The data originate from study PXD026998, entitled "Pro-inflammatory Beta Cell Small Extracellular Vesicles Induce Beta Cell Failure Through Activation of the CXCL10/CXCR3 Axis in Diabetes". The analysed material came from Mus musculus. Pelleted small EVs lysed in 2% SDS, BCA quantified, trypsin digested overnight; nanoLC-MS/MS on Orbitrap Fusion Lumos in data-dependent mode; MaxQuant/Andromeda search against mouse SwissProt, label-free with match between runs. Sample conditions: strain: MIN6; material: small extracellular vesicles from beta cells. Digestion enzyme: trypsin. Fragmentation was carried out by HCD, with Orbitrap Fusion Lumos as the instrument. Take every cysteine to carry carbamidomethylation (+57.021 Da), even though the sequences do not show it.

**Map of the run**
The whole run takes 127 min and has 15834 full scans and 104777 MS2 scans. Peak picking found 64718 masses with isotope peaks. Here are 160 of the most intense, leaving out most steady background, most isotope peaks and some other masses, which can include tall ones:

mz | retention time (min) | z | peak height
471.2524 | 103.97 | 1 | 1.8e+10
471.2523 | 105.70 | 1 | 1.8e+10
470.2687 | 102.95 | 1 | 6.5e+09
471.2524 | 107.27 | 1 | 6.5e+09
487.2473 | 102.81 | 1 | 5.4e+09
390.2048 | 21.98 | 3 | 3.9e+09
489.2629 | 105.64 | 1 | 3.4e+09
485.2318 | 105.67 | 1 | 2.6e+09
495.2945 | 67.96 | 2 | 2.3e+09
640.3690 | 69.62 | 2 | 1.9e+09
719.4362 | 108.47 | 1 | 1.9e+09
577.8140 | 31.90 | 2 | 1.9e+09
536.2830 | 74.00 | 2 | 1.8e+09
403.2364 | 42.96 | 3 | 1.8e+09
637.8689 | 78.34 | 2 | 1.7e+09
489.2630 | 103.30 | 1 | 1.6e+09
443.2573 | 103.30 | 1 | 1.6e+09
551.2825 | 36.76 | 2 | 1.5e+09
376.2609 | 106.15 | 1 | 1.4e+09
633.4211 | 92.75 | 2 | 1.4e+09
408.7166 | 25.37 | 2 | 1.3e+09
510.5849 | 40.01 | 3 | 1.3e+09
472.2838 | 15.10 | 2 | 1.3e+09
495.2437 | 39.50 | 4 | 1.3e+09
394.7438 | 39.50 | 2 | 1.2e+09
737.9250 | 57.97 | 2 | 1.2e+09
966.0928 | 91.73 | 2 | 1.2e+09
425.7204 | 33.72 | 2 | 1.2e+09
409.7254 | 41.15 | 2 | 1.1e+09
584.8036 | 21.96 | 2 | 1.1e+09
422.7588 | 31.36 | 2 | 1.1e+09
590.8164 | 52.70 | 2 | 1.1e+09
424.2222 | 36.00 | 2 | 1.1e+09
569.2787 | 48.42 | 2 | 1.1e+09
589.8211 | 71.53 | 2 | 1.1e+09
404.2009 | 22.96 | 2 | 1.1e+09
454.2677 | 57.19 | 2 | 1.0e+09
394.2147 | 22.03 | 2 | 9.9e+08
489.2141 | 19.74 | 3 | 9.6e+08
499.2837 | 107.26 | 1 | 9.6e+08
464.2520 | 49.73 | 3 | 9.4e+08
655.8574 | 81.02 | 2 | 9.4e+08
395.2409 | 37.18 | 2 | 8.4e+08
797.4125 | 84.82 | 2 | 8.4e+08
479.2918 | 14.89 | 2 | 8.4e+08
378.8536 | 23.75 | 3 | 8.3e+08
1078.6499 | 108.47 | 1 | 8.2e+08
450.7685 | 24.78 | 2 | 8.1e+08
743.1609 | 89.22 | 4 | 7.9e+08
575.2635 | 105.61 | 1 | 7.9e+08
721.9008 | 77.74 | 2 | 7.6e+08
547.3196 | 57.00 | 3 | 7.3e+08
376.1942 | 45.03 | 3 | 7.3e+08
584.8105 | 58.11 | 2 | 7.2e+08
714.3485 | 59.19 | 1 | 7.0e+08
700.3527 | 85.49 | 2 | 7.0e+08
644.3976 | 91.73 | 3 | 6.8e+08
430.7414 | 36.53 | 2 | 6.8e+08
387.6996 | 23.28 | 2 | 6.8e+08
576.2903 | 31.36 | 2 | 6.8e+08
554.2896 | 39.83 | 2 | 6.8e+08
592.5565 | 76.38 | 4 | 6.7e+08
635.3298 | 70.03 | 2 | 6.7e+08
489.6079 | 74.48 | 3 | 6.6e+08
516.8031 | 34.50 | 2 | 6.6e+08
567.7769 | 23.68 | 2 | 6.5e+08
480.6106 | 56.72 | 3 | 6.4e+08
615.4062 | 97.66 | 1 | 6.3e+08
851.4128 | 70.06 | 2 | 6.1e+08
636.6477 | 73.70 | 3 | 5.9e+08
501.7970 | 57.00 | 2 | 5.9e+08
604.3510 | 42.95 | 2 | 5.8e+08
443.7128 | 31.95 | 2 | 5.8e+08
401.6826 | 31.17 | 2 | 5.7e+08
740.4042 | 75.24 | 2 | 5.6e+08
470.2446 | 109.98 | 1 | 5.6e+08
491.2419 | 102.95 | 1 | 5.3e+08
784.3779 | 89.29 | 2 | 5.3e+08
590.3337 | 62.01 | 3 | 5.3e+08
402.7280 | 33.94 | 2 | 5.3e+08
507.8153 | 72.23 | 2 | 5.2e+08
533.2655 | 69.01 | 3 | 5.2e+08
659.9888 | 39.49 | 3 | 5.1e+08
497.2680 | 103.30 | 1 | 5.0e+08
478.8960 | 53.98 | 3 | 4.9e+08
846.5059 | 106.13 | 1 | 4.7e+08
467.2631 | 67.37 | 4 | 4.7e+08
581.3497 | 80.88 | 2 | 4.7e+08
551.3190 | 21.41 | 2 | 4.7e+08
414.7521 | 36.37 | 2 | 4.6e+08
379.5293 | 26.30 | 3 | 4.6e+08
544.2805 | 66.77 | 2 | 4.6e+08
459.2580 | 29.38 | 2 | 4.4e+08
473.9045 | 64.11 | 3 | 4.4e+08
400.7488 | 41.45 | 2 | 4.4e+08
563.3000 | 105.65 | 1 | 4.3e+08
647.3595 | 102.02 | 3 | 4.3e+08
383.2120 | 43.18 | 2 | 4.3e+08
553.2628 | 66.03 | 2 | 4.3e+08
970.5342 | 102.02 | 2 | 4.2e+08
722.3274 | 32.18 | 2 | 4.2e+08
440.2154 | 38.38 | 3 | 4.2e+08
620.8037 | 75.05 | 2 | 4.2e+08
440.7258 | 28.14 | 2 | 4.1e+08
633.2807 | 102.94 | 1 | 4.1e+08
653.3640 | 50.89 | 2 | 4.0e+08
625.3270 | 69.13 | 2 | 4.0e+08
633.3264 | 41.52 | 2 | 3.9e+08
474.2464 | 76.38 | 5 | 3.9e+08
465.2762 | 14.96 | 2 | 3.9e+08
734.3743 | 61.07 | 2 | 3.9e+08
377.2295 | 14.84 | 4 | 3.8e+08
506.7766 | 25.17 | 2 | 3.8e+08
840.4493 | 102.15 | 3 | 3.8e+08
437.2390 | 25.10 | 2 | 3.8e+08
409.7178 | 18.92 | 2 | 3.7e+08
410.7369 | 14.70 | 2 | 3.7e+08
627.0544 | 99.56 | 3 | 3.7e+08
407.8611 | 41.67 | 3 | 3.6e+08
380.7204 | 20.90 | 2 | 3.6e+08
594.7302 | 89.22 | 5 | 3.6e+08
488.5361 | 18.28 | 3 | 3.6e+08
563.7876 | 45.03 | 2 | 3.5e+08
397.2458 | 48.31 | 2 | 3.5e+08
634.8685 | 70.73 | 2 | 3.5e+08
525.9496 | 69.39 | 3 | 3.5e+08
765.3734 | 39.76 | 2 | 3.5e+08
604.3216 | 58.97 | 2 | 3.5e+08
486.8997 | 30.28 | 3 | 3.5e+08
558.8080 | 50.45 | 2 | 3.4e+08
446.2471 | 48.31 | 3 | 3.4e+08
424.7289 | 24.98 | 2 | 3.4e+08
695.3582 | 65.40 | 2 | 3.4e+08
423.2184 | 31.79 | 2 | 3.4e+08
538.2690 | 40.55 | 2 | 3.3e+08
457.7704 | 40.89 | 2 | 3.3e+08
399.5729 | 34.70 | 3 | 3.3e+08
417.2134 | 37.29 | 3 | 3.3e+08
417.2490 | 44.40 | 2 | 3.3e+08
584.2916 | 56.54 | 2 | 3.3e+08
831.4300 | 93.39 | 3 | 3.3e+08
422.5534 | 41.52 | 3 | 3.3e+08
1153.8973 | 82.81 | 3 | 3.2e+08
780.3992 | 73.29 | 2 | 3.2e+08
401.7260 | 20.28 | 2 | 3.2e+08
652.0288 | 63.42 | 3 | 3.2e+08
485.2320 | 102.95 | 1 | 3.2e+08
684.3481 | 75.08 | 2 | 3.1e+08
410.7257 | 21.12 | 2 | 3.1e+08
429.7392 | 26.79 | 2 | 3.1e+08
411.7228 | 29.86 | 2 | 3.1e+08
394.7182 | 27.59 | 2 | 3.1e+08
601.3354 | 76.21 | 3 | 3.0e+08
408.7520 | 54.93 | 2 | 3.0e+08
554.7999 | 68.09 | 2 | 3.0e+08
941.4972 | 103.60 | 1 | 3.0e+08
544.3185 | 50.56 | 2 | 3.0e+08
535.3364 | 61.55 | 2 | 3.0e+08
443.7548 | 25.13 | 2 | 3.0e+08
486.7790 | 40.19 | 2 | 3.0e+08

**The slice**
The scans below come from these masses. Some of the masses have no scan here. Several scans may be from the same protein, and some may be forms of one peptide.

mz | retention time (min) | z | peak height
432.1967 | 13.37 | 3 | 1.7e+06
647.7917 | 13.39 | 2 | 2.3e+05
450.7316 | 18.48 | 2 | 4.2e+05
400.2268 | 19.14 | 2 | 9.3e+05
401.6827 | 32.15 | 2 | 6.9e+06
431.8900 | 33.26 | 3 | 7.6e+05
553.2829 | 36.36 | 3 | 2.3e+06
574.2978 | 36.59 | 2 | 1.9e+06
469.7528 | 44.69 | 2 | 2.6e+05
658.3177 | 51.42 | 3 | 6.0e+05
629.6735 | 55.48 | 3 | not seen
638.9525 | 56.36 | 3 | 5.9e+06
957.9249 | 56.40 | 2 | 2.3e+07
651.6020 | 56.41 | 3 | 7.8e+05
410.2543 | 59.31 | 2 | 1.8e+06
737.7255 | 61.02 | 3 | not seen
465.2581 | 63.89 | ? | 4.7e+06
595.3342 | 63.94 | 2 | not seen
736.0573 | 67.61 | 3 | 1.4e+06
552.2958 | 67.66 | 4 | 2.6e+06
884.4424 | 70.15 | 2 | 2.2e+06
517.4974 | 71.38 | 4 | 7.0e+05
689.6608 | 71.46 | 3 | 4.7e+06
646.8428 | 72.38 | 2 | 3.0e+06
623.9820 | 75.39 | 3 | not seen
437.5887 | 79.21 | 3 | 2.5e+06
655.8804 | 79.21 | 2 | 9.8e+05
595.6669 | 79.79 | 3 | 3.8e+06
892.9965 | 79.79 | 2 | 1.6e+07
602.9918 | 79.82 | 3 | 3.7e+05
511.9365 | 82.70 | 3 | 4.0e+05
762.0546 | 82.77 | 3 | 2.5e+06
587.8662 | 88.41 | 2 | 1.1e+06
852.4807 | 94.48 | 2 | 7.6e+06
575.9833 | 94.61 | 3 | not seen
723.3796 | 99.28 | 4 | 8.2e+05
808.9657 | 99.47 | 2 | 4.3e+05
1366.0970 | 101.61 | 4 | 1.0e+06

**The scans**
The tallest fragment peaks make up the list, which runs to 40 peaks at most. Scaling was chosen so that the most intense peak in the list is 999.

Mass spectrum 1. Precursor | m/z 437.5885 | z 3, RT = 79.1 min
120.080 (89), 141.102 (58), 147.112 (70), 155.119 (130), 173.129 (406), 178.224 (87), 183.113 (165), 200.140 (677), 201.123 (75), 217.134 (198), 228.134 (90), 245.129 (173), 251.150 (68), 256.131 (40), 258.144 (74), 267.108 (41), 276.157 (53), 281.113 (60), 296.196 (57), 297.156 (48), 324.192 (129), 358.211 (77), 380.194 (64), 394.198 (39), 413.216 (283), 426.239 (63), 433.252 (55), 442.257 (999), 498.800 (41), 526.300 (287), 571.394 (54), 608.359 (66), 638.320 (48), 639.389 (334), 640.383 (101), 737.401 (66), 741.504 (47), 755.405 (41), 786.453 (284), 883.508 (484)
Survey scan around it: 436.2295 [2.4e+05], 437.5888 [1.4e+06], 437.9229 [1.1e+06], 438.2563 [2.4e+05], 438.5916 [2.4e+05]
Assignment: NLSLPFILHEK (confidence 0.99)
Fragment annotation:
- y7^2+, 442.26
- a2, 200.14
- y7, 883.51
- int LS-CO, 173.13
- y5, 639.39
- y4, 526.30
- y6, 786.45
- y3, 413.22
- int PF-CO, 217.13
- int PF, 245.13
- int LS-H2O, 183.11
- b2, 228.13
- imm. F, 120.08
- int LPF, 358.21
- int LS, 201.12
- y2-H2O, 258.14
- y1, 147.11
- int LH, 251.15
- int PFILH, 608.36
- int PFILHE, 737.40
- int LHE, 380.19
- y7-H2O^2+, 433.25
- y2, 276.16
- b3-H2O, 297.16
- int HE, 267.11
- y8^2+, 498.80

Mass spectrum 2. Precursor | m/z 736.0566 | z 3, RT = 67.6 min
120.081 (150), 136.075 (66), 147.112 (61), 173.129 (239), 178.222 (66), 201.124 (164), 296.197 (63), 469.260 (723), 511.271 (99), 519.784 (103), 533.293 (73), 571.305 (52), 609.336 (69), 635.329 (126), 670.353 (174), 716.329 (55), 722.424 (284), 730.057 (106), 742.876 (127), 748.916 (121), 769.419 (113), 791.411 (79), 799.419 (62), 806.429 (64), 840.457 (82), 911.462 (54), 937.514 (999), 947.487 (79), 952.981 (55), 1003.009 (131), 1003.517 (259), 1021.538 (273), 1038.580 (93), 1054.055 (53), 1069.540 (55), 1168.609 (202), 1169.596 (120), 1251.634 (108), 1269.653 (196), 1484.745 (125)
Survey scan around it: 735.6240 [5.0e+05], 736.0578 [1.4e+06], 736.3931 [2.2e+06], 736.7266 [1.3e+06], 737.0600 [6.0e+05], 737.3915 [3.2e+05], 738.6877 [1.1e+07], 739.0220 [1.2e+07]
Assignment: VTLASHLPSDFTPAVHASLDK (confidence 0.99)
Fragment annotation:
- y9, 937.51
- y9^2+, 469.26
- b7, 722.42
- b10, 1021.54
- y19^2+, 1003.52
- a2, 173.13
- b11, 1168.61
- b12, 1269.65
- y6, 670.35
- b2, 201.12
- imm. F, 120.08
- y14^2+, 742.88
- b12^2+, 635.33
- y14, 1484.75
- y7, 769.42
- b12-H2O, 1251.63
- prec-H2O^3+, 730.06
- y10^2+, 519.78
- b10^2+, 511.27
- y8, 840.46
- y5, 533.29
- b6, 609.34
- b3-H2O, 296.20
- y15^2+, 799.42
- y1, 147.11
- y17^2+, 911.46
- y20^2+, 1054.06

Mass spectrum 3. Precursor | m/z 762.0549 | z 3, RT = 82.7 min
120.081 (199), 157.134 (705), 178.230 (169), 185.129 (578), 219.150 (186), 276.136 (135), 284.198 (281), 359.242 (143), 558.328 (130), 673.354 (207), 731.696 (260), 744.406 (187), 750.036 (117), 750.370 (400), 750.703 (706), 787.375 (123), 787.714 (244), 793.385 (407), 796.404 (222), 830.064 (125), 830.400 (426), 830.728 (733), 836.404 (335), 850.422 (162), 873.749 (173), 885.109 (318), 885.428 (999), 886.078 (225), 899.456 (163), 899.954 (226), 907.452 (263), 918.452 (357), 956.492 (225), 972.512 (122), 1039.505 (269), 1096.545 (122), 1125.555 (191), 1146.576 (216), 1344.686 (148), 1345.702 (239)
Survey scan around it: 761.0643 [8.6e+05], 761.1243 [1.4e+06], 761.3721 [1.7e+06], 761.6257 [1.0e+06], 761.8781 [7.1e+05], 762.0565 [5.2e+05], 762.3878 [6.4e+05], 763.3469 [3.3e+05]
Assignment: unidentified

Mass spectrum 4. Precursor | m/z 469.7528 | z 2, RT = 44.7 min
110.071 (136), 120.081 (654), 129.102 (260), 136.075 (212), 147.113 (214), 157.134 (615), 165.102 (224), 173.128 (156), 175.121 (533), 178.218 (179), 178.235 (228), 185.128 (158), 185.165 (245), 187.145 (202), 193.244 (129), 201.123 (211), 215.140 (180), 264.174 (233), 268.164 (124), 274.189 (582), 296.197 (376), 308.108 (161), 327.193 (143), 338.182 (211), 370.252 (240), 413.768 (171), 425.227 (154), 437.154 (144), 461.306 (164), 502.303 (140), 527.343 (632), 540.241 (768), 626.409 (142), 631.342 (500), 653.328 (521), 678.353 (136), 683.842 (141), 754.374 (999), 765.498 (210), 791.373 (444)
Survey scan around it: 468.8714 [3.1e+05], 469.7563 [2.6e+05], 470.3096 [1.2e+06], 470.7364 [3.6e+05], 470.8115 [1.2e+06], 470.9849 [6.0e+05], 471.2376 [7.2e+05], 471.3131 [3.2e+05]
Assignment: ALTLYSDR (confidence 0.95)
Fragment annotation:
- y6, 754.37
- y4, 540.24
- a2, 157.13
- y1, 175.12
- y5, 653.33
- b6-H2O, 631.34
- imm. Y, 136.08
- b2, 185.13
- y7-H2O^2+, 425.23
- b3-H2O, 268.16

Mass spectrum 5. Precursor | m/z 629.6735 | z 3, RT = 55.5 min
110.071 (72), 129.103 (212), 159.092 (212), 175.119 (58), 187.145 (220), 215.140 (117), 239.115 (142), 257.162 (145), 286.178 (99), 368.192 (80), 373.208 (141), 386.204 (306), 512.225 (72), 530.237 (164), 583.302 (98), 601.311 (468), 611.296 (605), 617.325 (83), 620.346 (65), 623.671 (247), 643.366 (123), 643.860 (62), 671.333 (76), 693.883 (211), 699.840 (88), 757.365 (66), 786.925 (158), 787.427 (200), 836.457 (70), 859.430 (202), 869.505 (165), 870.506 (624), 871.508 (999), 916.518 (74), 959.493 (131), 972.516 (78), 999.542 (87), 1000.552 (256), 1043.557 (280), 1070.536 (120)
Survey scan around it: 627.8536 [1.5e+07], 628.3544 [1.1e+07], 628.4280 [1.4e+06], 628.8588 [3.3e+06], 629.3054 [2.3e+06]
Assignment: QSVWTLQQTSNKLPEK (confidence 0.90)
Fragment annotation:
- prec-H2O^3+, 623.67
- y1-H2O, 129.10
- imm. W, 159.09
- y12^2+, 693.88
- y13^2+ M+1, 787.43
- y13^2+, 786.93
- y3, 373.21
- y11^2+, 643.37
- y8, 916.52
- y14^2+, 836.46

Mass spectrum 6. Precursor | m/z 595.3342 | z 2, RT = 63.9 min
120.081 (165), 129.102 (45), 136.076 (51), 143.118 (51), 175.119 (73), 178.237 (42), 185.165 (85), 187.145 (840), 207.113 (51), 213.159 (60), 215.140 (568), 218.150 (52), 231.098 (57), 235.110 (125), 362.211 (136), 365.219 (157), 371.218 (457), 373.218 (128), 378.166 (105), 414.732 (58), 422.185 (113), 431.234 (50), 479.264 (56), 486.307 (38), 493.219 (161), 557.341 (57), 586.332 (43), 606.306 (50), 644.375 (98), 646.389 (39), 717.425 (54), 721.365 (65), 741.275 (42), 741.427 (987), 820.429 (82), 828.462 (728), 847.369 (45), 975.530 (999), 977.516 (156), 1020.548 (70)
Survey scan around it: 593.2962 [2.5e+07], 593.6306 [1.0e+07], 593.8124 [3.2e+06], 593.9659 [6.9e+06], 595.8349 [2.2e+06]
Assignment: TLFSPSALPTR (confidence 0.99)
Fragment annotation:
- y9, 975.53
- y7, 741.43
- a2, 187.15
- y8, 828.46
- b2, 215.14
- y7^2+, 371.22
- imm. F, 120.08
- b3, 362.21
- y3, 373.22
- int FS, 235.11
- y6, 644.38
- y1, 175.12
- y8^2+, 414.73
- y5, 557.34
- y9-H2O^2+, 479.26
- int FS-CO, 207.11
- b4-H2O, 431.23
- prec-H2O^2+, 586.33
- y4, 486.31

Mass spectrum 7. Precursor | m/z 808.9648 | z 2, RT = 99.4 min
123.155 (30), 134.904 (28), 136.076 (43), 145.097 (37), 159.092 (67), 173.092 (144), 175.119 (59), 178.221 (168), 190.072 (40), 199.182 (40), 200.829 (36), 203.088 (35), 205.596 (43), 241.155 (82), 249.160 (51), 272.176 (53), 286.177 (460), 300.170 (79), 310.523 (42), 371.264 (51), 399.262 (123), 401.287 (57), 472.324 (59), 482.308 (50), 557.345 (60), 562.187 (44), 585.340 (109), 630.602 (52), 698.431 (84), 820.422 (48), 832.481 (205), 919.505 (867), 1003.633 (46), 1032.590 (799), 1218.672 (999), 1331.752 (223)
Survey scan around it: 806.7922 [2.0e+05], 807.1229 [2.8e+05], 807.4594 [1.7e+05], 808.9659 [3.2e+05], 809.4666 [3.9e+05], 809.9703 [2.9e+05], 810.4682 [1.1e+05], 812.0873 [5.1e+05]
Assignment: TALLWLSCSIALLR (confidence 0.99)
Fragment annotation:
- y10, 1218.67
- y8, 919.51
- y9, 1032.59
- b3, 286.18
- y11, 1331.75
- y7, 832.48
- b2, 173.09
- b4, 399.26
- b5, 585.34
- b6, 698.43
- int LW, 300.17
- imm. W, 159.09
- a5, 557.35
- y1, 175.12
- y4, 472.32
- y3, 401.29
- int LW-CO, 272.18
- a4, 371.26
- a2, 145.10

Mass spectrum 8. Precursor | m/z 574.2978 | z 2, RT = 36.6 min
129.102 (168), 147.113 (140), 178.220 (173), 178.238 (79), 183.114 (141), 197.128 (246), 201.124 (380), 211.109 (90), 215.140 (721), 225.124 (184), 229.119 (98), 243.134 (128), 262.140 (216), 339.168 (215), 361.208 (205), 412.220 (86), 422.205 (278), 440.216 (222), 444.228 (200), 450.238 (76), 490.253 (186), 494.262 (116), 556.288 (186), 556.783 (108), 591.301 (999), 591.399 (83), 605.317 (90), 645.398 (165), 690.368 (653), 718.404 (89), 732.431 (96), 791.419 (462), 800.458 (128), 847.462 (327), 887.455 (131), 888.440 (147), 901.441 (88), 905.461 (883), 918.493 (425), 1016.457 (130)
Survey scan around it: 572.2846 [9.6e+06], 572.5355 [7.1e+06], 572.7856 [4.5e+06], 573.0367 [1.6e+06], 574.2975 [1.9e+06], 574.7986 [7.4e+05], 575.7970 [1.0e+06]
Assignment: ELNTVTEVDK (confidence 0.99)
Fragment annotation:
- y5, 591.30
- y8, 905.46
- a2, 215.14
- y6, 690.37
- y7, 791.42
- int TV, 201.12
- b4-H2O, 440.22
- y2, 262.14
- b3-H2O, 339.17
- y3, 361.21
- y8-H2O^2+, 444.23
- y4, 490.25
- b2-H2O, 225.12
- y1-H2O, 129.10
- y8-NH3, 888.44
- int TV-H2O, 183.11
- y1, 147.11
- y8-H2O, 887.46
- b2, 243.13
- int EV, 229.12
- int EV-H2O, 211.11

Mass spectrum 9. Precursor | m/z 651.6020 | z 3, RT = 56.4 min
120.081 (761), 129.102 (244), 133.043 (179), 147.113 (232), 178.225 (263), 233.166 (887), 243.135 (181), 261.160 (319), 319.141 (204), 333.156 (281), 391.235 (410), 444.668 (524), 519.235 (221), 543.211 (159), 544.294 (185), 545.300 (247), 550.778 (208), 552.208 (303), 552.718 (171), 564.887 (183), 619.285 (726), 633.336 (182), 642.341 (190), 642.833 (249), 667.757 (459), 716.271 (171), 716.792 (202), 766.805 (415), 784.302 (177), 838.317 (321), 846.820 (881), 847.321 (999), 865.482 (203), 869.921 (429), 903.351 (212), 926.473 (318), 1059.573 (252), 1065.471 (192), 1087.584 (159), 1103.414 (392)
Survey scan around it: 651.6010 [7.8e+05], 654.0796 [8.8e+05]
Assignment: FLCTGGVDPYADPNTCK, carrying a calcium ion in place of two protons (+37.947 Da) at an undetermined site (confidence 0.40)
Fragment annotation:
- y15^2+ M+1, 847.32
- a2, 233.17
- y15^2+, 846.82
- imm. F, 120.08
- y5, 619.29
- y14^2+, 766.81
- y9, 1103.41
- y15-NH3^2+, 838.32
- b2, 261.16
- y9^2+, 552.21
- y1-H2O, 129.10
- y1, 147.11
- y16^2+, 903.35
- imm. C(cam), 133.04
- y13^2+, 716.27
- y9-H2O^2+, 543.21

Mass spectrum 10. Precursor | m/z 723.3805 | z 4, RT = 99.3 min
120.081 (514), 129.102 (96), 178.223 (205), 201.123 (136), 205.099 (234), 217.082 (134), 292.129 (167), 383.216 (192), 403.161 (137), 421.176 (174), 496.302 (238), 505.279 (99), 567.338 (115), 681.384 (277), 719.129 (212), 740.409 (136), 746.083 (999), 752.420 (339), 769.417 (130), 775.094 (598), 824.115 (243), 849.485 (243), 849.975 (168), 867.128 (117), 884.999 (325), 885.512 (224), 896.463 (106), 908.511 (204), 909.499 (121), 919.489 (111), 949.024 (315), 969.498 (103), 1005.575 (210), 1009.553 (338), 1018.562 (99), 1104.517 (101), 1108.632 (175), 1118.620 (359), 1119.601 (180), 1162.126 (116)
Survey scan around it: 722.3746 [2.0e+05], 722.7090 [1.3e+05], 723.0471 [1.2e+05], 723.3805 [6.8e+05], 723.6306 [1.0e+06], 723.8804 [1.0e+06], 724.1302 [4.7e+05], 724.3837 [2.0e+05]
Assignment: FGSEFSPELQASFQKVVTGVANALAHR (confidence 0.99)
Fragment annotation:
- y21^3+, 746.08
- y22^3+, 775.09
- imm. F, 120.08
- y21^2+, 1118.62
- y7, 752.42
- y10, 1009.55
- y17^2+, 885.00
- y18^2+, 949.02
- y6, 681.38
- y23^3+, 824.12
- y16^2+, 849.49
- y4, 496.30
- b2, 205.10
- prec-NH3^4+, 719.13
- y19^2+, 1005.58
- y9, 908.51
- y3, 383.22
- y11, 1108.63
- b4, 421.18
- b3, 292.13
- b4-H2O, 403.16
- int VT, 201.12
- int SE, 217.08
- y24^3+, 867.13
- y22^2+, 1162.13
- y5, 567.34
- b10-H2O, 1104.52
- y10^2+, 505.28

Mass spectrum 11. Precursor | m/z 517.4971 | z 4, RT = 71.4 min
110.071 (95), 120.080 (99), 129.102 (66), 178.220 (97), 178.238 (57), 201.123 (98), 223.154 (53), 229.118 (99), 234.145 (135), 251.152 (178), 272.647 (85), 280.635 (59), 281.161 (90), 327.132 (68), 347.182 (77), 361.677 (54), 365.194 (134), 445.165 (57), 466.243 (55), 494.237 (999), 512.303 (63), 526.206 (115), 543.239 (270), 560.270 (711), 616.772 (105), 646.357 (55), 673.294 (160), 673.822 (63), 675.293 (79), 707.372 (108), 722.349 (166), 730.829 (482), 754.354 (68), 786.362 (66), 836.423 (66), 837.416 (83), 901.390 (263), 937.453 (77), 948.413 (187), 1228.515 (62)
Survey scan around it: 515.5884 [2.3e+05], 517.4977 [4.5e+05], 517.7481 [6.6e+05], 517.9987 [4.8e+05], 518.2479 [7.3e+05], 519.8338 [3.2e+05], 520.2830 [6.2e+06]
Assignment: HLNEIDLFHCIDPNDSK (confidence 0.99)
Fragment annotation:
- b4, 494.24
- y5, 560.27
- y12^2+, 730.83
- y9^2+, 543.24
- y8, 948.41
- b2, 251.15
- b6, 722.35
- y2, 234.15
- b3, 365.19
- int HCID, 526.21
- y10^2+, 616.77
- int ID, 229.12
- imm. F, 120.08
- int ID-CO, 201.12
- imm. H, 110.07
- y6, 675.29
- b3-H2O, 347.18
- b12^2+, 754.35
- int DPN, 327.13
- y1-H2O, 129.10
- y5^2+, 280.64
- int FHC, 445.17
- a4, 466.24
- b6^2+, 361.68
- a2, 223.15

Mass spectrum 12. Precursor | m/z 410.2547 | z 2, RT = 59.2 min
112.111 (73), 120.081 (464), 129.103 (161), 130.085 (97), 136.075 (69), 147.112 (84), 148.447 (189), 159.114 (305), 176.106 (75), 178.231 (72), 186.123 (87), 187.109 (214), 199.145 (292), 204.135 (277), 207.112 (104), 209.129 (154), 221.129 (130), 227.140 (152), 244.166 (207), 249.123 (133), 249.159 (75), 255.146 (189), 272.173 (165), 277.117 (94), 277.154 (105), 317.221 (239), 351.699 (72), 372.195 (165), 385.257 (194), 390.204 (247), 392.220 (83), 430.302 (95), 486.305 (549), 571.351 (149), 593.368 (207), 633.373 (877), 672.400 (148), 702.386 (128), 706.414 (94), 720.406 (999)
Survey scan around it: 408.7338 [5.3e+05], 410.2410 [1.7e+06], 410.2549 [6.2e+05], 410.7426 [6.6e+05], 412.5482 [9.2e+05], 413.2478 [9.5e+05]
Assignment: [Delta:H(2)C(2)]-ISYIIGK (confidence 0.80)
Fragment annotation:
- a2, 199.15
- y2, 204.14
- b3, 390.20
- y3, 317.22
- y2-NH3, 187.11
- y5, 593.37
- b3-H2O, 372.20
- y1-H2O, 129.10
- b2-H2O, 209.13
- b2, 227.14
- y1-NH3, 130.09
- y4, 430.30
- y2-H2O, 186.12
- y1, 147.11
- a1, 112.11
- imm. Y, 136.08

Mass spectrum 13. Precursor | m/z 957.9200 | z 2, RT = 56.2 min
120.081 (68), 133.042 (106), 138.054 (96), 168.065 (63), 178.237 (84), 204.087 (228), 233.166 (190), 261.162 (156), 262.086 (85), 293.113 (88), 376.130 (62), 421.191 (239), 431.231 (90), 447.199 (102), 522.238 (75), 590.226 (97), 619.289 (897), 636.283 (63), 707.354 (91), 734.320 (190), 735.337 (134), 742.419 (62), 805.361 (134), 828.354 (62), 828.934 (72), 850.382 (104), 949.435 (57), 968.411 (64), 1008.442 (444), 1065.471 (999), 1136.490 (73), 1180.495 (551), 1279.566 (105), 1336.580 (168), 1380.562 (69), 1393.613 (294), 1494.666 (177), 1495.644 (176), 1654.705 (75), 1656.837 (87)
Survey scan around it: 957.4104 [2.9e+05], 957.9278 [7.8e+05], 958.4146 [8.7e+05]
Assignment: FLCTGGVDPYADPNTCK (confidence 0.90)
Fragment annotation:
- y9, 1065.47
- y5, 619.29
- y10, 1180.50
- b13, 1393.61
- b3, 421.19
- y6, 734.32
- a2, 233.17
- y14, 1494.67
- y12, 1336.58
- b2, 261.16
- y7, 805.36
- b7, 735.34
- imm. C(cam), 133.04
- y11, 1279.57
- b8, 850.38
- a7, 707.35
- int CT, 262.09
- y15, 1654.71
- b4, 522.24
- imm. F, 120.08
- y8, 968.41
- b6, 636.28
- int NTC, 376.13

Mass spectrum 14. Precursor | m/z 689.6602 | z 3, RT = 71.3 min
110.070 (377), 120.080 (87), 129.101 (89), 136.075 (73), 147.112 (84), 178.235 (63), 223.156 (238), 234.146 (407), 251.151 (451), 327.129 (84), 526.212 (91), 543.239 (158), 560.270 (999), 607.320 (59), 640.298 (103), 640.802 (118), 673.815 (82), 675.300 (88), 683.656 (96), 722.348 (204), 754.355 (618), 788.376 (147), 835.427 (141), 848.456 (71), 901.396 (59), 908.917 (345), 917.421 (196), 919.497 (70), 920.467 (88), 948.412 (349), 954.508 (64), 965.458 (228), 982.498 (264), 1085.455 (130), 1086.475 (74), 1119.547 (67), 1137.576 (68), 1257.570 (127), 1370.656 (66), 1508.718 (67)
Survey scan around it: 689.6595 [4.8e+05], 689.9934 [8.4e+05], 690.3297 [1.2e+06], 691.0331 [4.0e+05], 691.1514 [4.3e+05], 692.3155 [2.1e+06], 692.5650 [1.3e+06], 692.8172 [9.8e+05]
Same neutral mass as scan 11, in a different charge state and at about the same time. Recurring here: scan 11's b2, b6, b12^2+, y2, y5, y6, y8 and y9^2+.
Assignment: HLNEIDLFHCIDPNDSK (confidence 0.99)
Fragment annotation:
- y5, 560.27
- b12^2+, 754.36
- b2, 251.15
- y2, 234.15
- imm. H, 110.07
- y8, 948.41
- y15^2+, 908.92
- b8, 982.50
- a2, 223.16
- y16^2+, 965.46
- b6, 722.35
- b15^2+, 917.42
- y9^2+, 543.24
- y7, 788.38
- b7, 835.43
- y9, 1085.46
- b10^2+ M+1, 640.80
- b10^2+, 640.30
- prec-H2O^3+, 683.66
- int HCID, 526.21
- y1-H2O, 129.10
- y6, 675.30
- imm. F, 120.08
- int DPN, 327.13
- y1, 147.11
- b9, 1119.55
- a8, 954.51
- b5, 607.32

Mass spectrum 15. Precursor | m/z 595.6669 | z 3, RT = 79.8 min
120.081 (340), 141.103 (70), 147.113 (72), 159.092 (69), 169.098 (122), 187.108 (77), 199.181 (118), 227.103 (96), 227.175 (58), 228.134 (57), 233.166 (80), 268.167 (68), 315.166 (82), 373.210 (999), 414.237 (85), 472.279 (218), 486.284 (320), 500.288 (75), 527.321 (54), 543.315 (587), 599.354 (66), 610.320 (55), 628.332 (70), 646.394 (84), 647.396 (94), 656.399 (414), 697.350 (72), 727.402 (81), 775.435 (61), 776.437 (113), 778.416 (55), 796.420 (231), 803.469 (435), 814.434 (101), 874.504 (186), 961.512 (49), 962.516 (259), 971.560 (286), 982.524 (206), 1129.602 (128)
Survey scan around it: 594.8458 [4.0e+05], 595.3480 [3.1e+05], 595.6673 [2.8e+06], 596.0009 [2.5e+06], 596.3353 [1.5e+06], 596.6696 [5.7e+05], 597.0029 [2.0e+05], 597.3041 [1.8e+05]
Assignment: VSVQLEASPAFLAVPEK (confidence 0.99)
Fragment annotation:
- y3, 373.21
- y5, 543.32
- y7, 803.47
- y6, 656.40
- imm. F, 120.08
- y9^2+, 486.28
- y9, 971.56
- b8-H2O, 796.42
- y4, 472.28
- b10, 982.52
- y8, 874.50
- b11, 1129.60
- b2-H2O, 169.10
- b8, 814.43
- int PE, 227.10
- b4, 414.24
- int SVQ, 315.17
- b7, 727.40
- b2, 187.11
- int PAFLA, 500.29
- y1, 147.11
- b3-H2O, 268.17
- int PAFLAV, 599.35
- int VQ, 228.13
- b5, 527.32

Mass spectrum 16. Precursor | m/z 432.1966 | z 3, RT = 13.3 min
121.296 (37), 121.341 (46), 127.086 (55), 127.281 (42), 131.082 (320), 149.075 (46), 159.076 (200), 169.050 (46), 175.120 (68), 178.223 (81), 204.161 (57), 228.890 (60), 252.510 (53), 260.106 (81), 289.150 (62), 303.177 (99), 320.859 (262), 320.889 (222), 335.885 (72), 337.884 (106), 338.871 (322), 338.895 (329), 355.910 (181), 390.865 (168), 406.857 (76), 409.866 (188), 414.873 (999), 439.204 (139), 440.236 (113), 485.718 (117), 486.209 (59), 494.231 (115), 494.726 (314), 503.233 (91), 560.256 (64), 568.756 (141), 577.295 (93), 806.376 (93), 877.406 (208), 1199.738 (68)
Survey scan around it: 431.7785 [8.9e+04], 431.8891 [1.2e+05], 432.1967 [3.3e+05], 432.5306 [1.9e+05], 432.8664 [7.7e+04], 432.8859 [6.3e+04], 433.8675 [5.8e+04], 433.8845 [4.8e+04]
Assignment: SAMQANDHHQR (confidence 0.99)
Fragment annotation:
- a2, 131.08
- y8-NH3^2+, 494.73
- y7, 877.41
- b2, 159.08
- y9^2+, 568.76
- y7^2+, 439.20
- y8-H2O^2+, 494.23
- y3, 440.24
- y2, 303.18
- y6, 806.38
- y4, 577.30
- y8^2+, 503.23
- y1, 175.12
- y4^2+, 289.15

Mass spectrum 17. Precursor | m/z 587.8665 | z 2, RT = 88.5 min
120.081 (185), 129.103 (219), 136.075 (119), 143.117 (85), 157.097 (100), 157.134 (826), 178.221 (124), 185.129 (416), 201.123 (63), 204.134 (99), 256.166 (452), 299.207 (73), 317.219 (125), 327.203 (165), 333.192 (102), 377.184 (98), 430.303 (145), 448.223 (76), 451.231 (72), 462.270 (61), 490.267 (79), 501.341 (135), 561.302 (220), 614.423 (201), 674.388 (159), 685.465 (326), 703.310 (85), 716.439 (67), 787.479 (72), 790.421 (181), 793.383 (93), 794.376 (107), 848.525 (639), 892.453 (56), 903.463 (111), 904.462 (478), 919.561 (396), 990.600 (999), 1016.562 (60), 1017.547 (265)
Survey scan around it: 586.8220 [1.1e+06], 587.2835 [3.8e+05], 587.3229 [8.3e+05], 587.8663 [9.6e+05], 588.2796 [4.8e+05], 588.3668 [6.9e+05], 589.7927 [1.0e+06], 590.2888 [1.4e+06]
Assignment: AIAAYALALLGK (confidence 0.99)
Fragment annotation:
- y10, 990.60
- a2, 157.13
- y8, 848.53
- b3, 256.17
- b2, 185.13
- y9, 919.56
- y7, 685.47
- b6, 561.30
- y1-H2O, 129.10
- y6, 614.42
- b4, 327.20
- b7, 674.39
- y4, 430.30
- y5, 501.34
- y3, 317.22
- imm. Y, 136.08
- y2, 204.13
- int AAYA, 377.18
- b5, 490.27
- y3-H2O, 299.21
- a5, 462.27

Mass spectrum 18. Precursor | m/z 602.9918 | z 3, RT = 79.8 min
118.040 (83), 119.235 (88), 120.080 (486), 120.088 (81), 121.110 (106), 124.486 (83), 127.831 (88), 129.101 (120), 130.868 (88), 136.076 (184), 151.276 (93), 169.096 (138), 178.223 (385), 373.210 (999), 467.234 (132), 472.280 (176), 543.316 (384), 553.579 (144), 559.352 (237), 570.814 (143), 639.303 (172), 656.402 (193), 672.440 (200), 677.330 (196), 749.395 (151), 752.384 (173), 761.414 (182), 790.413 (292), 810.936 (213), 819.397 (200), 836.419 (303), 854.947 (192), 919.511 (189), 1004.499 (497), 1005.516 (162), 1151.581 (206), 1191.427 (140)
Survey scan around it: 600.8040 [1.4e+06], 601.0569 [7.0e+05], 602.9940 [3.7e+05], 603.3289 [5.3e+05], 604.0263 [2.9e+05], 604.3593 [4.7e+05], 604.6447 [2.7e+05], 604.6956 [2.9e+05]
Against scan 15, the neutral mass is about 21.97 Da heavier. The peaks in common include scan 15's y3, y4, y5 and y6. Shifted by that mass: scan 15's b7 to 749.40, b8 to 836.42, b10 to 1004.50, b11 to 1151.58.
Assignment: VSVQLEASPAFLAVPEK plus a sodium ion in place of a proton (+21.982 Da), site not determined (confidence 0.90)
Fragment annotation:
- y3, 373.21
- b10, 1004.50
- imm. F, 120.08
- y5, 543.32
- b8, 836.42
- y15^2+, 810.94
- b11, 1151.58
- b8-NH3, 819.40
- y6, 656.40
- y14^2+, 761.41
- y4, 472.28
- b7, 749.40
- b2-H2O, 169.10

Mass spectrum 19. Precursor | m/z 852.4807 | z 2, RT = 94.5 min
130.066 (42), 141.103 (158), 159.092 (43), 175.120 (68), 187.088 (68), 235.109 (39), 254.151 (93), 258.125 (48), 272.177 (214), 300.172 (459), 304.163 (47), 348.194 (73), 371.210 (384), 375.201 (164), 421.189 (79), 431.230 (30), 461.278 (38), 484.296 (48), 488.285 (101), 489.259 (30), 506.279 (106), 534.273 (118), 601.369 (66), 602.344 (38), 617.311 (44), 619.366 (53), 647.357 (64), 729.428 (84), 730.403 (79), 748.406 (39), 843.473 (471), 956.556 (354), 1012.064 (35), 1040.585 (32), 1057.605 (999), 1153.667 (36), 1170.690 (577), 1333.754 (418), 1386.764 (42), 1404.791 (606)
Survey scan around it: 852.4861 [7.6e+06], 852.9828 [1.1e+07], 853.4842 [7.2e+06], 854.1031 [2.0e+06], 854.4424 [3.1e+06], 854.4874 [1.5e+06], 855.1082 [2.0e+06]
Assignment: LWAYLTINQLLAER (confidence 0.99)
Fragment annotation:
- y9, 1057.61
- y12, 1404.79
- y10, 1170.69
- y7, 843.47
- b2, 300.17
- y11, 1333.75
- b3, 371.21
- y8, 956.56
- a2, 272.18
- y3, 375.20
- b4, 534.27
- a4, 506.28
- y4, 488.29
- y6, 729.43
- int WAY, 421.19
- int AYL, 348.19
- y1, 175.12
- y5, 601.37
- b5, 647.36
- a5, 619.37
- int WA, 258.13
- y2, 304.16
- imm. W, 159.09
- int AY, 235.11
- b6, 748.41
- y10-NH3, 1153.67
- y9-NH3, 1040.59

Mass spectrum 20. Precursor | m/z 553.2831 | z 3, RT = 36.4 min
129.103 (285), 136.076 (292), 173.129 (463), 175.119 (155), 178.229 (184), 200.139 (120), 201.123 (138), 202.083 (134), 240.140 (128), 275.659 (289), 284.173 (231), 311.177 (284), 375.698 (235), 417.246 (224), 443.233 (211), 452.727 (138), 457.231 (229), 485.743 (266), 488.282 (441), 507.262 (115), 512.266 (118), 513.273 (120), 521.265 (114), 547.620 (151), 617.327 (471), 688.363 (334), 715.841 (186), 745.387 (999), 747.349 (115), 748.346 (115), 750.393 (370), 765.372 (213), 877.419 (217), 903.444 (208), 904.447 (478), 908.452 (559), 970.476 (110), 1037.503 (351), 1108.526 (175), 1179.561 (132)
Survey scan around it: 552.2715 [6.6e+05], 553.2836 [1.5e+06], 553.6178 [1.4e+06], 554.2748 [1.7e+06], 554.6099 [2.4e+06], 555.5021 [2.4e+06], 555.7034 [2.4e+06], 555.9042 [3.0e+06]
Assignment: KVGGHAAEYGAEALER (confidence 0.99)
Fragment annotation:
- y7, 745.39
- y8, 908.45
- y5, 617.33
- y4, 488.28
- b8, 750.39
- y9, 1037.50
- y6, 688.36
- imm. Y, 136.08
- b6^2+, 275.66
- b7^2+, 311.18
- b10^2+, 485.74
- b8^2+, 375.70
- b9^2+, 457.23
- y3, 417.25
- y15^2+, 765.37
- y14^2+, 715.84
- y10, 1108.53
- y1, 175.12
- y11, 1179.56
- b5^2+, 240.14
- b11^2+, 521.27
- b10, 970.48

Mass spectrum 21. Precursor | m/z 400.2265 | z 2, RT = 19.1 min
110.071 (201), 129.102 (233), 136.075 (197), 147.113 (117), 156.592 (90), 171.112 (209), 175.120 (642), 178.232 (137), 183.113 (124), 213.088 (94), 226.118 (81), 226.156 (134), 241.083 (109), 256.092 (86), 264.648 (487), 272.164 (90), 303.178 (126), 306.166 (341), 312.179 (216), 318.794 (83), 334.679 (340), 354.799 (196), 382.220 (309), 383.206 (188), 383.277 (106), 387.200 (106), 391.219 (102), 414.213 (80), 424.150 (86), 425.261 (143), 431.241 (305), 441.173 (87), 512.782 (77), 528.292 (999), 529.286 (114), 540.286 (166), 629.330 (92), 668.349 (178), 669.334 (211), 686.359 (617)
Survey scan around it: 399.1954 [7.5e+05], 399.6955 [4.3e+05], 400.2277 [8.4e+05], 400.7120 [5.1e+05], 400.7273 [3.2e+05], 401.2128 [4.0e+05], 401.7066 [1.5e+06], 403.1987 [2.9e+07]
Assignment: LGTPQQR (confidence 0.99)
Fragment annotation:
- y4, 528.29
- y1, 175.12
- y6, 686.36
- y4^2+, 264.65
- y5-H2O^2+, 306.17
- y6-H2O^2+, 334.68
- y3, 431.24
- y6-NH3, 669.33
- b2, 171.11
- y6-H2O, 668.35
- y2, 303.18
- prec-H2O^2+, 391.22
- y5, 629.33
- b3, 272.16
- int PQ, 226.12
- y3-NH3, 414.21

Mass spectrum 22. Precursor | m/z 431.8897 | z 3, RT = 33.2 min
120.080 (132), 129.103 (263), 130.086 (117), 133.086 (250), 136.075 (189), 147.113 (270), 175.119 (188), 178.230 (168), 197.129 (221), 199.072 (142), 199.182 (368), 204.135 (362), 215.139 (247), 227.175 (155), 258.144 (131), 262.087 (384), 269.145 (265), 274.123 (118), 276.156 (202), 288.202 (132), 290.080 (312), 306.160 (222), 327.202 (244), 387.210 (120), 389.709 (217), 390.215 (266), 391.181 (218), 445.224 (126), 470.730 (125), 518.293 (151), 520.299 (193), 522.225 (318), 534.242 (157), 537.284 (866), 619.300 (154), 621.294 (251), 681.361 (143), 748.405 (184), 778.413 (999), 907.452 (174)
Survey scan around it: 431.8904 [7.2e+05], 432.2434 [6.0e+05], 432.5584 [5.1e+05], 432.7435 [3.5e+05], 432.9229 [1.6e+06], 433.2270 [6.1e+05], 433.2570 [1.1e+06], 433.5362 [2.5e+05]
Assignment: LLCEPYENKK (confidence 0.99)
Fragment annotation:
- y6, 778.41
- a2, 199.18
- y1, 147.11
- y1-H2O, 129.10
- y6^2+, 389.71
- imm. Y, 136.08
- y7, 907.45
- y8^2+, 534.24
- b2, 227.18
- y4, 518.29
- y5, 681.36
- y7-H2O^2+, 445.22
- b3, 387.21
- y1-NH3, 130.09

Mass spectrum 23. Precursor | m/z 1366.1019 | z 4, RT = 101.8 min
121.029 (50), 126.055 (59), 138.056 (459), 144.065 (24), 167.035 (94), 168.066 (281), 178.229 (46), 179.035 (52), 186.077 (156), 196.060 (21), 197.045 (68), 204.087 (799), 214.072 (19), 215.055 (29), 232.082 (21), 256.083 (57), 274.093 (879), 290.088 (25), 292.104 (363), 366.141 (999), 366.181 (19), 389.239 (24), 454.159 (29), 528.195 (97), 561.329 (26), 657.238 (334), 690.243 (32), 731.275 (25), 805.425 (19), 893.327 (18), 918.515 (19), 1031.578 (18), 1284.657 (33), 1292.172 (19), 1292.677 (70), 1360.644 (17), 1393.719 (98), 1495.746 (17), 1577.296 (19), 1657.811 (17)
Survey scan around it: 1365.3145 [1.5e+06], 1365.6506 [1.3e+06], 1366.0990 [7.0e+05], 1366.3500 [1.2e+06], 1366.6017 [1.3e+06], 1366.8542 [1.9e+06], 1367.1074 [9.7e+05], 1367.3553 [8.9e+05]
Assignment: FAPNIYVLDYLNETQQLTAELK carrying about 2878 Da of N-glycan of unsettled composition (confidence 0.90)
Fragment annotation:
- HexHexNAc oxonium, 366.14
- NeuAc-H2O oxonium, 274.09
- HexNAc oxonium, 204.09
- HexNAc fragment oxonium, 138.06
- NeuAc oxonium, 292.10
- HexHexNAcNeuAc oxonium, 657.24
- HexNAc-2H2O oxonium, 168.07
- HexNAc-H2O oxonium, 186.08
- Y1^2+, 1393.72
- Hex2HexNAc oxonium, 528.20
- b11-NH3, 1292.68
- y5, 561.33
- y3, 389.24
- HexNAc fragment oxonium, 144.07
- Y0^2+, 1292.17
- b8, 918.52
- b7, 805.43
- y9, 1031.58

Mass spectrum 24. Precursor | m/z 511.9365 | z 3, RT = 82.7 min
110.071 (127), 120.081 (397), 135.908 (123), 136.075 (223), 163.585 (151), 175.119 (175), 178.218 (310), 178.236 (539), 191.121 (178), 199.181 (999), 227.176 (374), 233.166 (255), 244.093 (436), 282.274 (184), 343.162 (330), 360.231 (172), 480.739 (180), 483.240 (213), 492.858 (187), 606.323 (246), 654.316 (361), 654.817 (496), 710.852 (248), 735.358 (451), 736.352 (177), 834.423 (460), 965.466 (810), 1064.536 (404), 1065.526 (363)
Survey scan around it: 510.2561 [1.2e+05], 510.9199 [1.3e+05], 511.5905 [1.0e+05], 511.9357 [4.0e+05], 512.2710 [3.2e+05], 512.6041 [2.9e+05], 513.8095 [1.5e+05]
Assignment: LLNEVMVEHFFR (confidence 0.99)
Fragment annotation:
- a2, 199.18
- y7, 965.47
- y10^2+ M+1, 654.82
- y6, 834.42
- y5, 735.36
- int NE, 244.09
- y8, 1064.54
- imm. F, 120.08
- b2, 227.18
- b9, 1065.53
- y10^2+, 654.32
- int NEV, 343.16
- y11^2+, 710.85
- y4, 606.32
- y7^2+, 483.24
- y1, 175.12
- imm. H, 110.07

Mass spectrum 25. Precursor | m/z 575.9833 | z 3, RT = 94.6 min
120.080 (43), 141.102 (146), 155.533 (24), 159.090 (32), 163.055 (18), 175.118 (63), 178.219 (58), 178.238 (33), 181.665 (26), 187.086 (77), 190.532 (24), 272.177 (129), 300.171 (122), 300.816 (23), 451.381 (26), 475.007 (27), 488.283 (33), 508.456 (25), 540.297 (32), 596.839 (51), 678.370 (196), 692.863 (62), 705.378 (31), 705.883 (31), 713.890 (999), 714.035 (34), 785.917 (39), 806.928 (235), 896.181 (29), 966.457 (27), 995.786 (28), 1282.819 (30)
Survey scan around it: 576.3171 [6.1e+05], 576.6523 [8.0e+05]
Assignment: LWAYLTINQLLAER and a sodium ion in place of a proton (+21.982 Da), position not fixed by the fragments (confidence 0.40)
Fragment annotation:
- y12^2+, 713.89
- y13^2+, 806.93
- y11^2+, 678.37
- a2, 272.18
- b2, 300.17
- y1, 175.12
- y10^2+, 596.84
- imm. W, 159.09
- y9^2+, 540.30
- y12-NH3^2+ M+1, 705.88
- y12-NH3^2+, 705.38

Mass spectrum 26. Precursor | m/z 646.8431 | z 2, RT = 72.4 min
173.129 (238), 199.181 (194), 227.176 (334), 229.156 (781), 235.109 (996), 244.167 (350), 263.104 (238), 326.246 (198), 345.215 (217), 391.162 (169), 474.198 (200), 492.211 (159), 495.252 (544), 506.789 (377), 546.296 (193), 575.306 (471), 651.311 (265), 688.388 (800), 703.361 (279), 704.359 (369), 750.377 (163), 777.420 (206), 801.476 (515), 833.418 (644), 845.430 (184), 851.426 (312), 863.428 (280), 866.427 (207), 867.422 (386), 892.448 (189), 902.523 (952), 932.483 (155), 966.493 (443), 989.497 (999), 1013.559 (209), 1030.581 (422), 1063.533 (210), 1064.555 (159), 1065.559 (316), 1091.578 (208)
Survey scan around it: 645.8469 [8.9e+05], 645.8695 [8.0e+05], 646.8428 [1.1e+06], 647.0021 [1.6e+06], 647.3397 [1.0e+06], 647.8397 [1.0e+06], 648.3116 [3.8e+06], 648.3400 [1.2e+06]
Assignment: DFQTLLTETPK (confidence 0.99)
Fragment annotation:
- a2, 235.11
- y8, 902.52
- y6, 688.39
- y7, 801.48
- y5, 575.31
- y9, 1030.58
- y9-H2O^2+, 506.79
- y2, 244.17
- int LL, 227.18
- b2, 263.10
- y3, 345.22
- y9-NH3, 1013.56
- b4-H2O, 474.20
- int LL-CO, 199.18
- b3, 391.16
- b4, 492.21

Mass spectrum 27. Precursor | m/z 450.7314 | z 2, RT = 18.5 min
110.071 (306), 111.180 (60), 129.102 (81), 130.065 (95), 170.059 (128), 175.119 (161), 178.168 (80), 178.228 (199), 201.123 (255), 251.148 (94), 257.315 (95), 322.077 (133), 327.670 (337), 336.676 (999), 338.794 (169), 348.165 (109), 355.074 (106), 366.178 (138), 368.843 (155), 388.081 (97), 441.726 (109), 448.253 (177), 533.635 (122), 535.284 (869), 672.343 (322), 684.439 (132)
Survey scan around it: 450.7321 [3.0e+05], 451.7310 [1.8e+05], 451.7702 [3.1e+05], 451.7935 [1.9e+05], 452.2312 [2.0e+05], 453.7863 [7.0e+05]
Assignment: DIHSSVSR (confidence 0.98)
Fragment annotation:
- y6^2+, 336.68
- y5, 535.28
- y6-H2O^2+, 327.67
- y6, 672.34
- imm. H, 110.07
- a2, 201.12
- y4, 448.25
- y1, 175.12
- b3, 366.18
- b3-H2O, 348.17
- prec-H2O^2+, 441.73

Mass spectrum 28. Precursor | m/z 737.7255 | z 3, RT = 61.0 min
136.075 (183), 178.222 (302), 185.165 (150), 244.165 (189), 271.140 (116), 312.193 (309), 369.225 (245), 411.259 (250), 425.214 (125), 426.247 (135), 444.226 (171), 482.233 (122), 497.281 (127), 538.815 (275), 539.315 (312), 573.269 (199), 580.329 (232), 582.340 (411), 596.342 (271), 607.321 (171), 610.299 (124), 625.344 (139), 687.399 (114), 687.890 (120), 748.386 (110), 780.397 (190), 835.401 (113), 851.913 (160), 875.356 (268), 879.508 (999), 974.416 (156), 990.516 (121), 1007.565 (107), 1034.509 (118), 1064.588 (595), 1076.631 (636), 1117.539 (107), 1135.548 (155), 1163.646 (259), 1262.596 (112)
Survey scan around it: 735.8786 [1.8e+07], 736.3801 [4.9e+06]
Assignment: AAGAGPGAGPQQATPGALLQAGPPR (confidence 0.90)
Fragment annotation:
- y11, 1076.63
- y11^2+ M+1, 539.32
- y11^2+, 538.82
- y3, 369.23
- y12-H2O^2+, 580.33
- b14, 1135.55
- y6, 625.34
- y4, 426.25
- y5, 497.28
- b6, 425.21
- b9, 610.30
- b7, 482.23
- b13, 1034.51
- b4, 271.14
- b11, 835.40
- b14-H2O, 1117.54

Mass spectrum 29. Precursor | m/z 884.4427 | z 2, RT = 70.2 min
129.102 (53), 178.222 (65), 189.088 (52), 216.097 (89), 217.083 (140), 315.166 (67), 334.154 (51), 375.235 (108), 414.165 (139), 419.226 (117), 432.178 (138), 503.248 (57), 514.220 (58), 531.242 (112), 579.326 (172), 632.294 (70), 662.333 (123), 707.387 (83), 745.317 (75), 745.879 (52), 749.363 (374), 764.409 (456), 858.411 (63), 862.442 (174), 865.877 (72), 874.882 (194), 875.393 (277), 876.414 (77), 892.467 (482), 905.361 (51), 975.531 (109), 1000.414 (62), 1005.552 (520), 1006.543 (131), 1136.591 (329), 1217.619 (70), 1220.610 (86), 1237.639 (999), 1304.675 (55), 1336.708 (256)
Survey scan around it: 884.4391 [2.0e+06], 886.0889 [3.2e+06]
Assignment: SESQVTMLQGQGFSLR (confidence 0.99)
Fragment annotation:
- y11, 1237.64
- y9, 1005.55
- y8, 892.47
- y7, 764.41
- y10, 1136.59
- y12, 1336.71
- y5, 579.33
- b2, 217.08
- b4-H2O, 414.17
- b4, 432.18
- b5, 531.24
- y3, 375.24
- int SQ, 216.10
- y11-NH3, 1220.61
- y6, 707.39
- b8, 876.41
- b7-H2O, 745.32
- b6, 632.29
- int SQV, 315.17
- b8-H2O, 858.41
- b5-NH3, 514.22
- a5, 503.25
- a2, 189.09

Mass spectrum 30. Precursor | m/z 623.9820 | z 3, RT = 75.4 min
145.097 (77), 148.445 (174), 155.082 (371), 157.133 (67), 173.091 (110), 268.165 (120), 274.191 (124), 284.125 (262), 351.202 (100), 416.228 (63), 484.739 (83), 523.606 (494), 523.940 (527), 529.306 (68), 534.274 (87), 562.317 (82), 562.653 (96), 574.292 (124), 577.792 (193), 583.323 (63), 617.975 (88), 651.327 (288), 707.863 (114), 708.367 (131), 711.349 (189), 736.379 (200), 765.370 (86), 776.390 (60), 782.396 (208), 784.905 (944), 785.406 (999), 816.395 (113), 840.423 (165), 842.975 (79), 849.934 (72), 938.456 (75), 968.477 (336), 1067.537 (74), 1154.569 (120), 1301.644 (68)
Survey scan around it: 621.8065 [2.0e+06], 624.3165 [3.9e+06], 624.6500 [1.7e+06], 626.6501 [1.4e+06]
Assignment: ATEPGLFSVWAHNGEVR (confidence 0.99)
Fragment annotation:
- y14^2+ M+1, 785.41
- y14^2+, 784.91
- y14^3+ M+1, 523.94
- y14^3+, 523.61
- b2-H2O, 155.08
- y8, 968.48
- y11^2+, 651.33
- b3-H2O, 284.13
- y7, 782.40
- y13^2+, 736.38
- y10^2+, 577.79
- y6, 711.35
- y15-H2O^2+, 840.42
- y12^2+ M+1, 708.37
- y2, 274.19
- y5, 574.29
- int PGL, 268.17
- y10, 1154.57
- y12^2+, 707.86
- b2, 173.09
- prec-H2O^3+, 617.98
- y9^2+, 534.27
- y7-NH3, 765.37
- y8^2+, 484.74
- a2, 145.10
- y9, 1067.54
- y11, 1301.64
- y14-NH3^2+, 776.39

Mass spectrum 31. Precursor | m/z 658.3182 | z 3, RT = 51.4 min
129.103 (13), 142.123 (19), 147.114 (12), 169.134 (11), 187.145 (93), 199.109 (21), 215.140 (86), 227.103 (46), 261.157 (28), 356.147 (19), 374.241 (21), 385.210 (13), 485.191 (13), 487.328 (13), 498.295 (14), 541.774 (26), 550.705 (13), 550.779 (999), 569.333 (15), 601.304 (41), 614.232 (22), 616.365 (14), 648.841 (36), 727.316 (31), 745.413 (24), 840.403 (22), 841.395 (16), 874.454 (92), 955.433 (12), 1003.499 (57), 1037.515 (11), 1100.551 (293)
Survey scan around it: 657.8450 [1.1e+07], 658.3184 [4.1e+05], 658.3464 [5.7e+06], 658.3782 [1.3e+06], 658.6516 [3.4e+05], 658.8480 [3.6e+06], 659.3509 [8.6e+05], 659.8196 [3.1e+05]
Assignment: DHLYGVHNPVMTSPSRY (confidence 0.60)
Fragment annotation:
- y7, 841.40
- y9, 1037.52
Likely interfering peptide: LTPEEEEILNK, 2+, precursor 657.85. Ions: y1 147.11, b2 215.14, y2 261.16, y3 374.24, y5 616.37, y6 745.41, y7 874.45, y8 1003.50, y9 1100.55

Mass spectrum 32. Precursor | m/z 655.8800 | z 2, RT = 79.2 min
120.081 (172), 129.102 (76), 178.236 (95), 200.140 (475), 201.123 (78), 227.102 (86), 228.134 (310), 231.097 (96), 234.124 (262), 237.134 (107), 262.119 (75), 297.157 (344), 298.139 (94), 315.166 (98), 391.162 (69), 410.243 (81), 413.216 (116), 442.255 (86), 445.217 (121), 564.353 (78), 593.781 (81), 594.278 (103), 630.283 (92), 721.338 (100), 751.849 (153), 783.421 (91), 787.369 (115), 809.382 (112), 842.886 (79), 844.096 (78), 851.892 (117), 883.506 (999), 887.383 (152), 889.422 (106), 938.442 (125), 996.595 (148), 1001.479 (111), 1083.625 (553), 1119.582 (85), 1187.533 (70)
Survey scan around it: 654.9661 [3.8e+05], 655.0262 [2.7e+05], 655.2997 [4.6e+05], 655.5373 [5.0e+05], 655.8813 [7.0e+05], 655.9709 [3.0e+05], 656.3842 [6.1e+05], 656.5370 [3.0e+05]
The same neutral mass as scan 1, at another charge and at about the same time. Recurring here: scan 1's b2, y3, y7 and y7^2+.
Assignment: NLSLPFILHEK (confidence 0.90)
Fragment annotation:
- y7, 883.51
- y9, 1083.63
- a2, 200.14
- b3-H2O, 297.16
- b2, 228.13
- imm. F, 120.08
- y8, 996.60
- y3, 413.22
- b3, 315.17
- b3-NH3, 298.14
- y7^2+, 442.26
- b4-H2O, 410.24
- int LS, 201.12
- y1-H2O, 129.10

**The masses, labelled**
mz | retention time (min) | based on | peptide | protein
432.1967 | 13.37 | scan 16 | SAMQANDHHQR | Slc7a2
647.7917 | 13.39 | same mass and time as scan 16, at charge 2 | SAMQANDHHQR | Slc7a2
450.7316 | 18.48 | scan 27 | DIHSSVSR | Rmnd5a (or a close relative)
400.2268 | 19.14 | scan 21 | LGTPQQR | Galc
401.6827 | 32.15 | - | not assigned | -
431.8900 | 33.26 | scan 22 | LLCEPYENKK | Prom1
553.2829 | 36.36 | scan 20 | KVGGHAAEYGAEALER | -
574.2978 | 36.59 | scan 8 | ELNTVTEVDK | Prom1
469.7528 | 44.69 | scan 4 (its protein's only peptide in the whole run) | ALTLYSDR | Saraf (rests on one peptide)
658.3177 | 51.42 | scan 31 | DHLYGVHNPVMTSPSRY (uncertain) | Prom1, if the peptide is right
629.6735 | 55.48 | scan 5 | QSVWTLQQTSNKLPEK | Prom1
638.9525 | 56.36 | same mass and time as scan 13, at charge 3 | FLCTGGVDPYADPNTCK | -
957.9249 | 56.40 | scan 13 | FLCTGGVDPYADPNTCK | -
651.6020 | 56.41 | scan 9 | FLCTGGVDPYADPNTCK and a calcium ion in place of two protons (+37.947 Da), position not fixed by the fragments (only a guess) | -
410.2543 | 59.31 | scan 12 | [Delta:H(2)C(2)]-ISYIIGK (uncertain) | -
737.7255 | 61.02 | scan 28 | AAGAGPGAGPQQATPGALLQAGPPR | Snrnp40
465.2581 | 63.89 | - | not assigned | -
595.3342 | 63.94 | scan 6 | TLFSPSALPTR | Slc7a2
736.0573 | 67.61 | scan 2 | VTLASHLPSDFTPAVHASLDK | -
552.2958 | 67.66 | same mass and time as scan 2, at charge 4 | VTLASHLPSDFTPAVHASLDK | -
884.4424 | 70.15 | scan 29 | SESQVTMLQGQGFSLR | Slc7a2
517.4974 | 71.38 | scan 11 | HLNEIDLFHCIDPNDSK | Ptges3
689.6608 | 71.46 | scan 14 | HLNEIDLFHCIDPNDSK | Ptges3
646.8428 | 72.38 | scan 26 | DFQTLLTETPK | Prom1
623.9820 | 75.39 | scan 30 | ATEPGLFSVWAHNGEVR | Pcdhb6 (or a close relative)
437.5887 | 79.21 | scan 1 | NLSLPFILHEK | Slc7a2
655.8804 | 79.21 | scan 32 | NLSLPFILHEK | Slc7a2
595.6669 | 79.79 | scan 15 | VSVQLEASPAFLAVPEK | -
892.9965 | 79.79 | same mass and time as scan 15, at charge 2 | VSVQLEASPAFLAVPEK | -
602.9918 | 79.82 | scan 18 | VSVQLEASPAFLAVPEK + a sodium ion in place of a proton (+21.982 Da) (site open) | -
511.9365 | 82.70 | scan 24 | LLNEVMVEHFFR | Rmnd5a
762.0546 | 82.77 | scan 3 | not assigned | -
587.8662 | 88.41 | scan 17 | AIAAYALALLGK | -
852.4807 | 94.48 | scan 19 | LWAYLTINQLLAER | -
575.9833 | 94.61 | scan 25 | LWAYLTINQLLAER + a sodium ion in place of a proton (+21.982 Da) (site open) (only a guess) | -
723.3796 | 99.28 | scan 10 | FGSEFSPELQASFQKVVTGVANALAHR | -
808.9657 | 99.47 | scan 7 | TALLWLSCSIALLR | Gnas
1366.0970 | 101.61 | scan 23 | FAPNIYVLDYLNETQQLTAELK plus an N-glycan near 2878 Da; its composition is open | -

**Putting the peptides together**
- Scans 1, 6, 16, 29 and 32: 4 peptides of Cationic amino acid transporter 2 (Slc7a2, P18581). These scans cover residues 461-487 and 632-653 of its 657 residues.
- Scans 5, 8, 22 and 26: 4 peptides of Prominin-1 (Prom1, O54990). These scans cover residues 201-211, 342-351, 515-524 and 699-714 of its 867 residues. Scan 31 may belong here too.
- Scans 24 and 27: 2 peptides of E3 ubiquitin-protein ligase RMND5A (Rmnd5a, Q80YQ8). These scans cover residues 81-88 and 117-128 of its 391 residues. 1 of the peptides could also come from a close relative.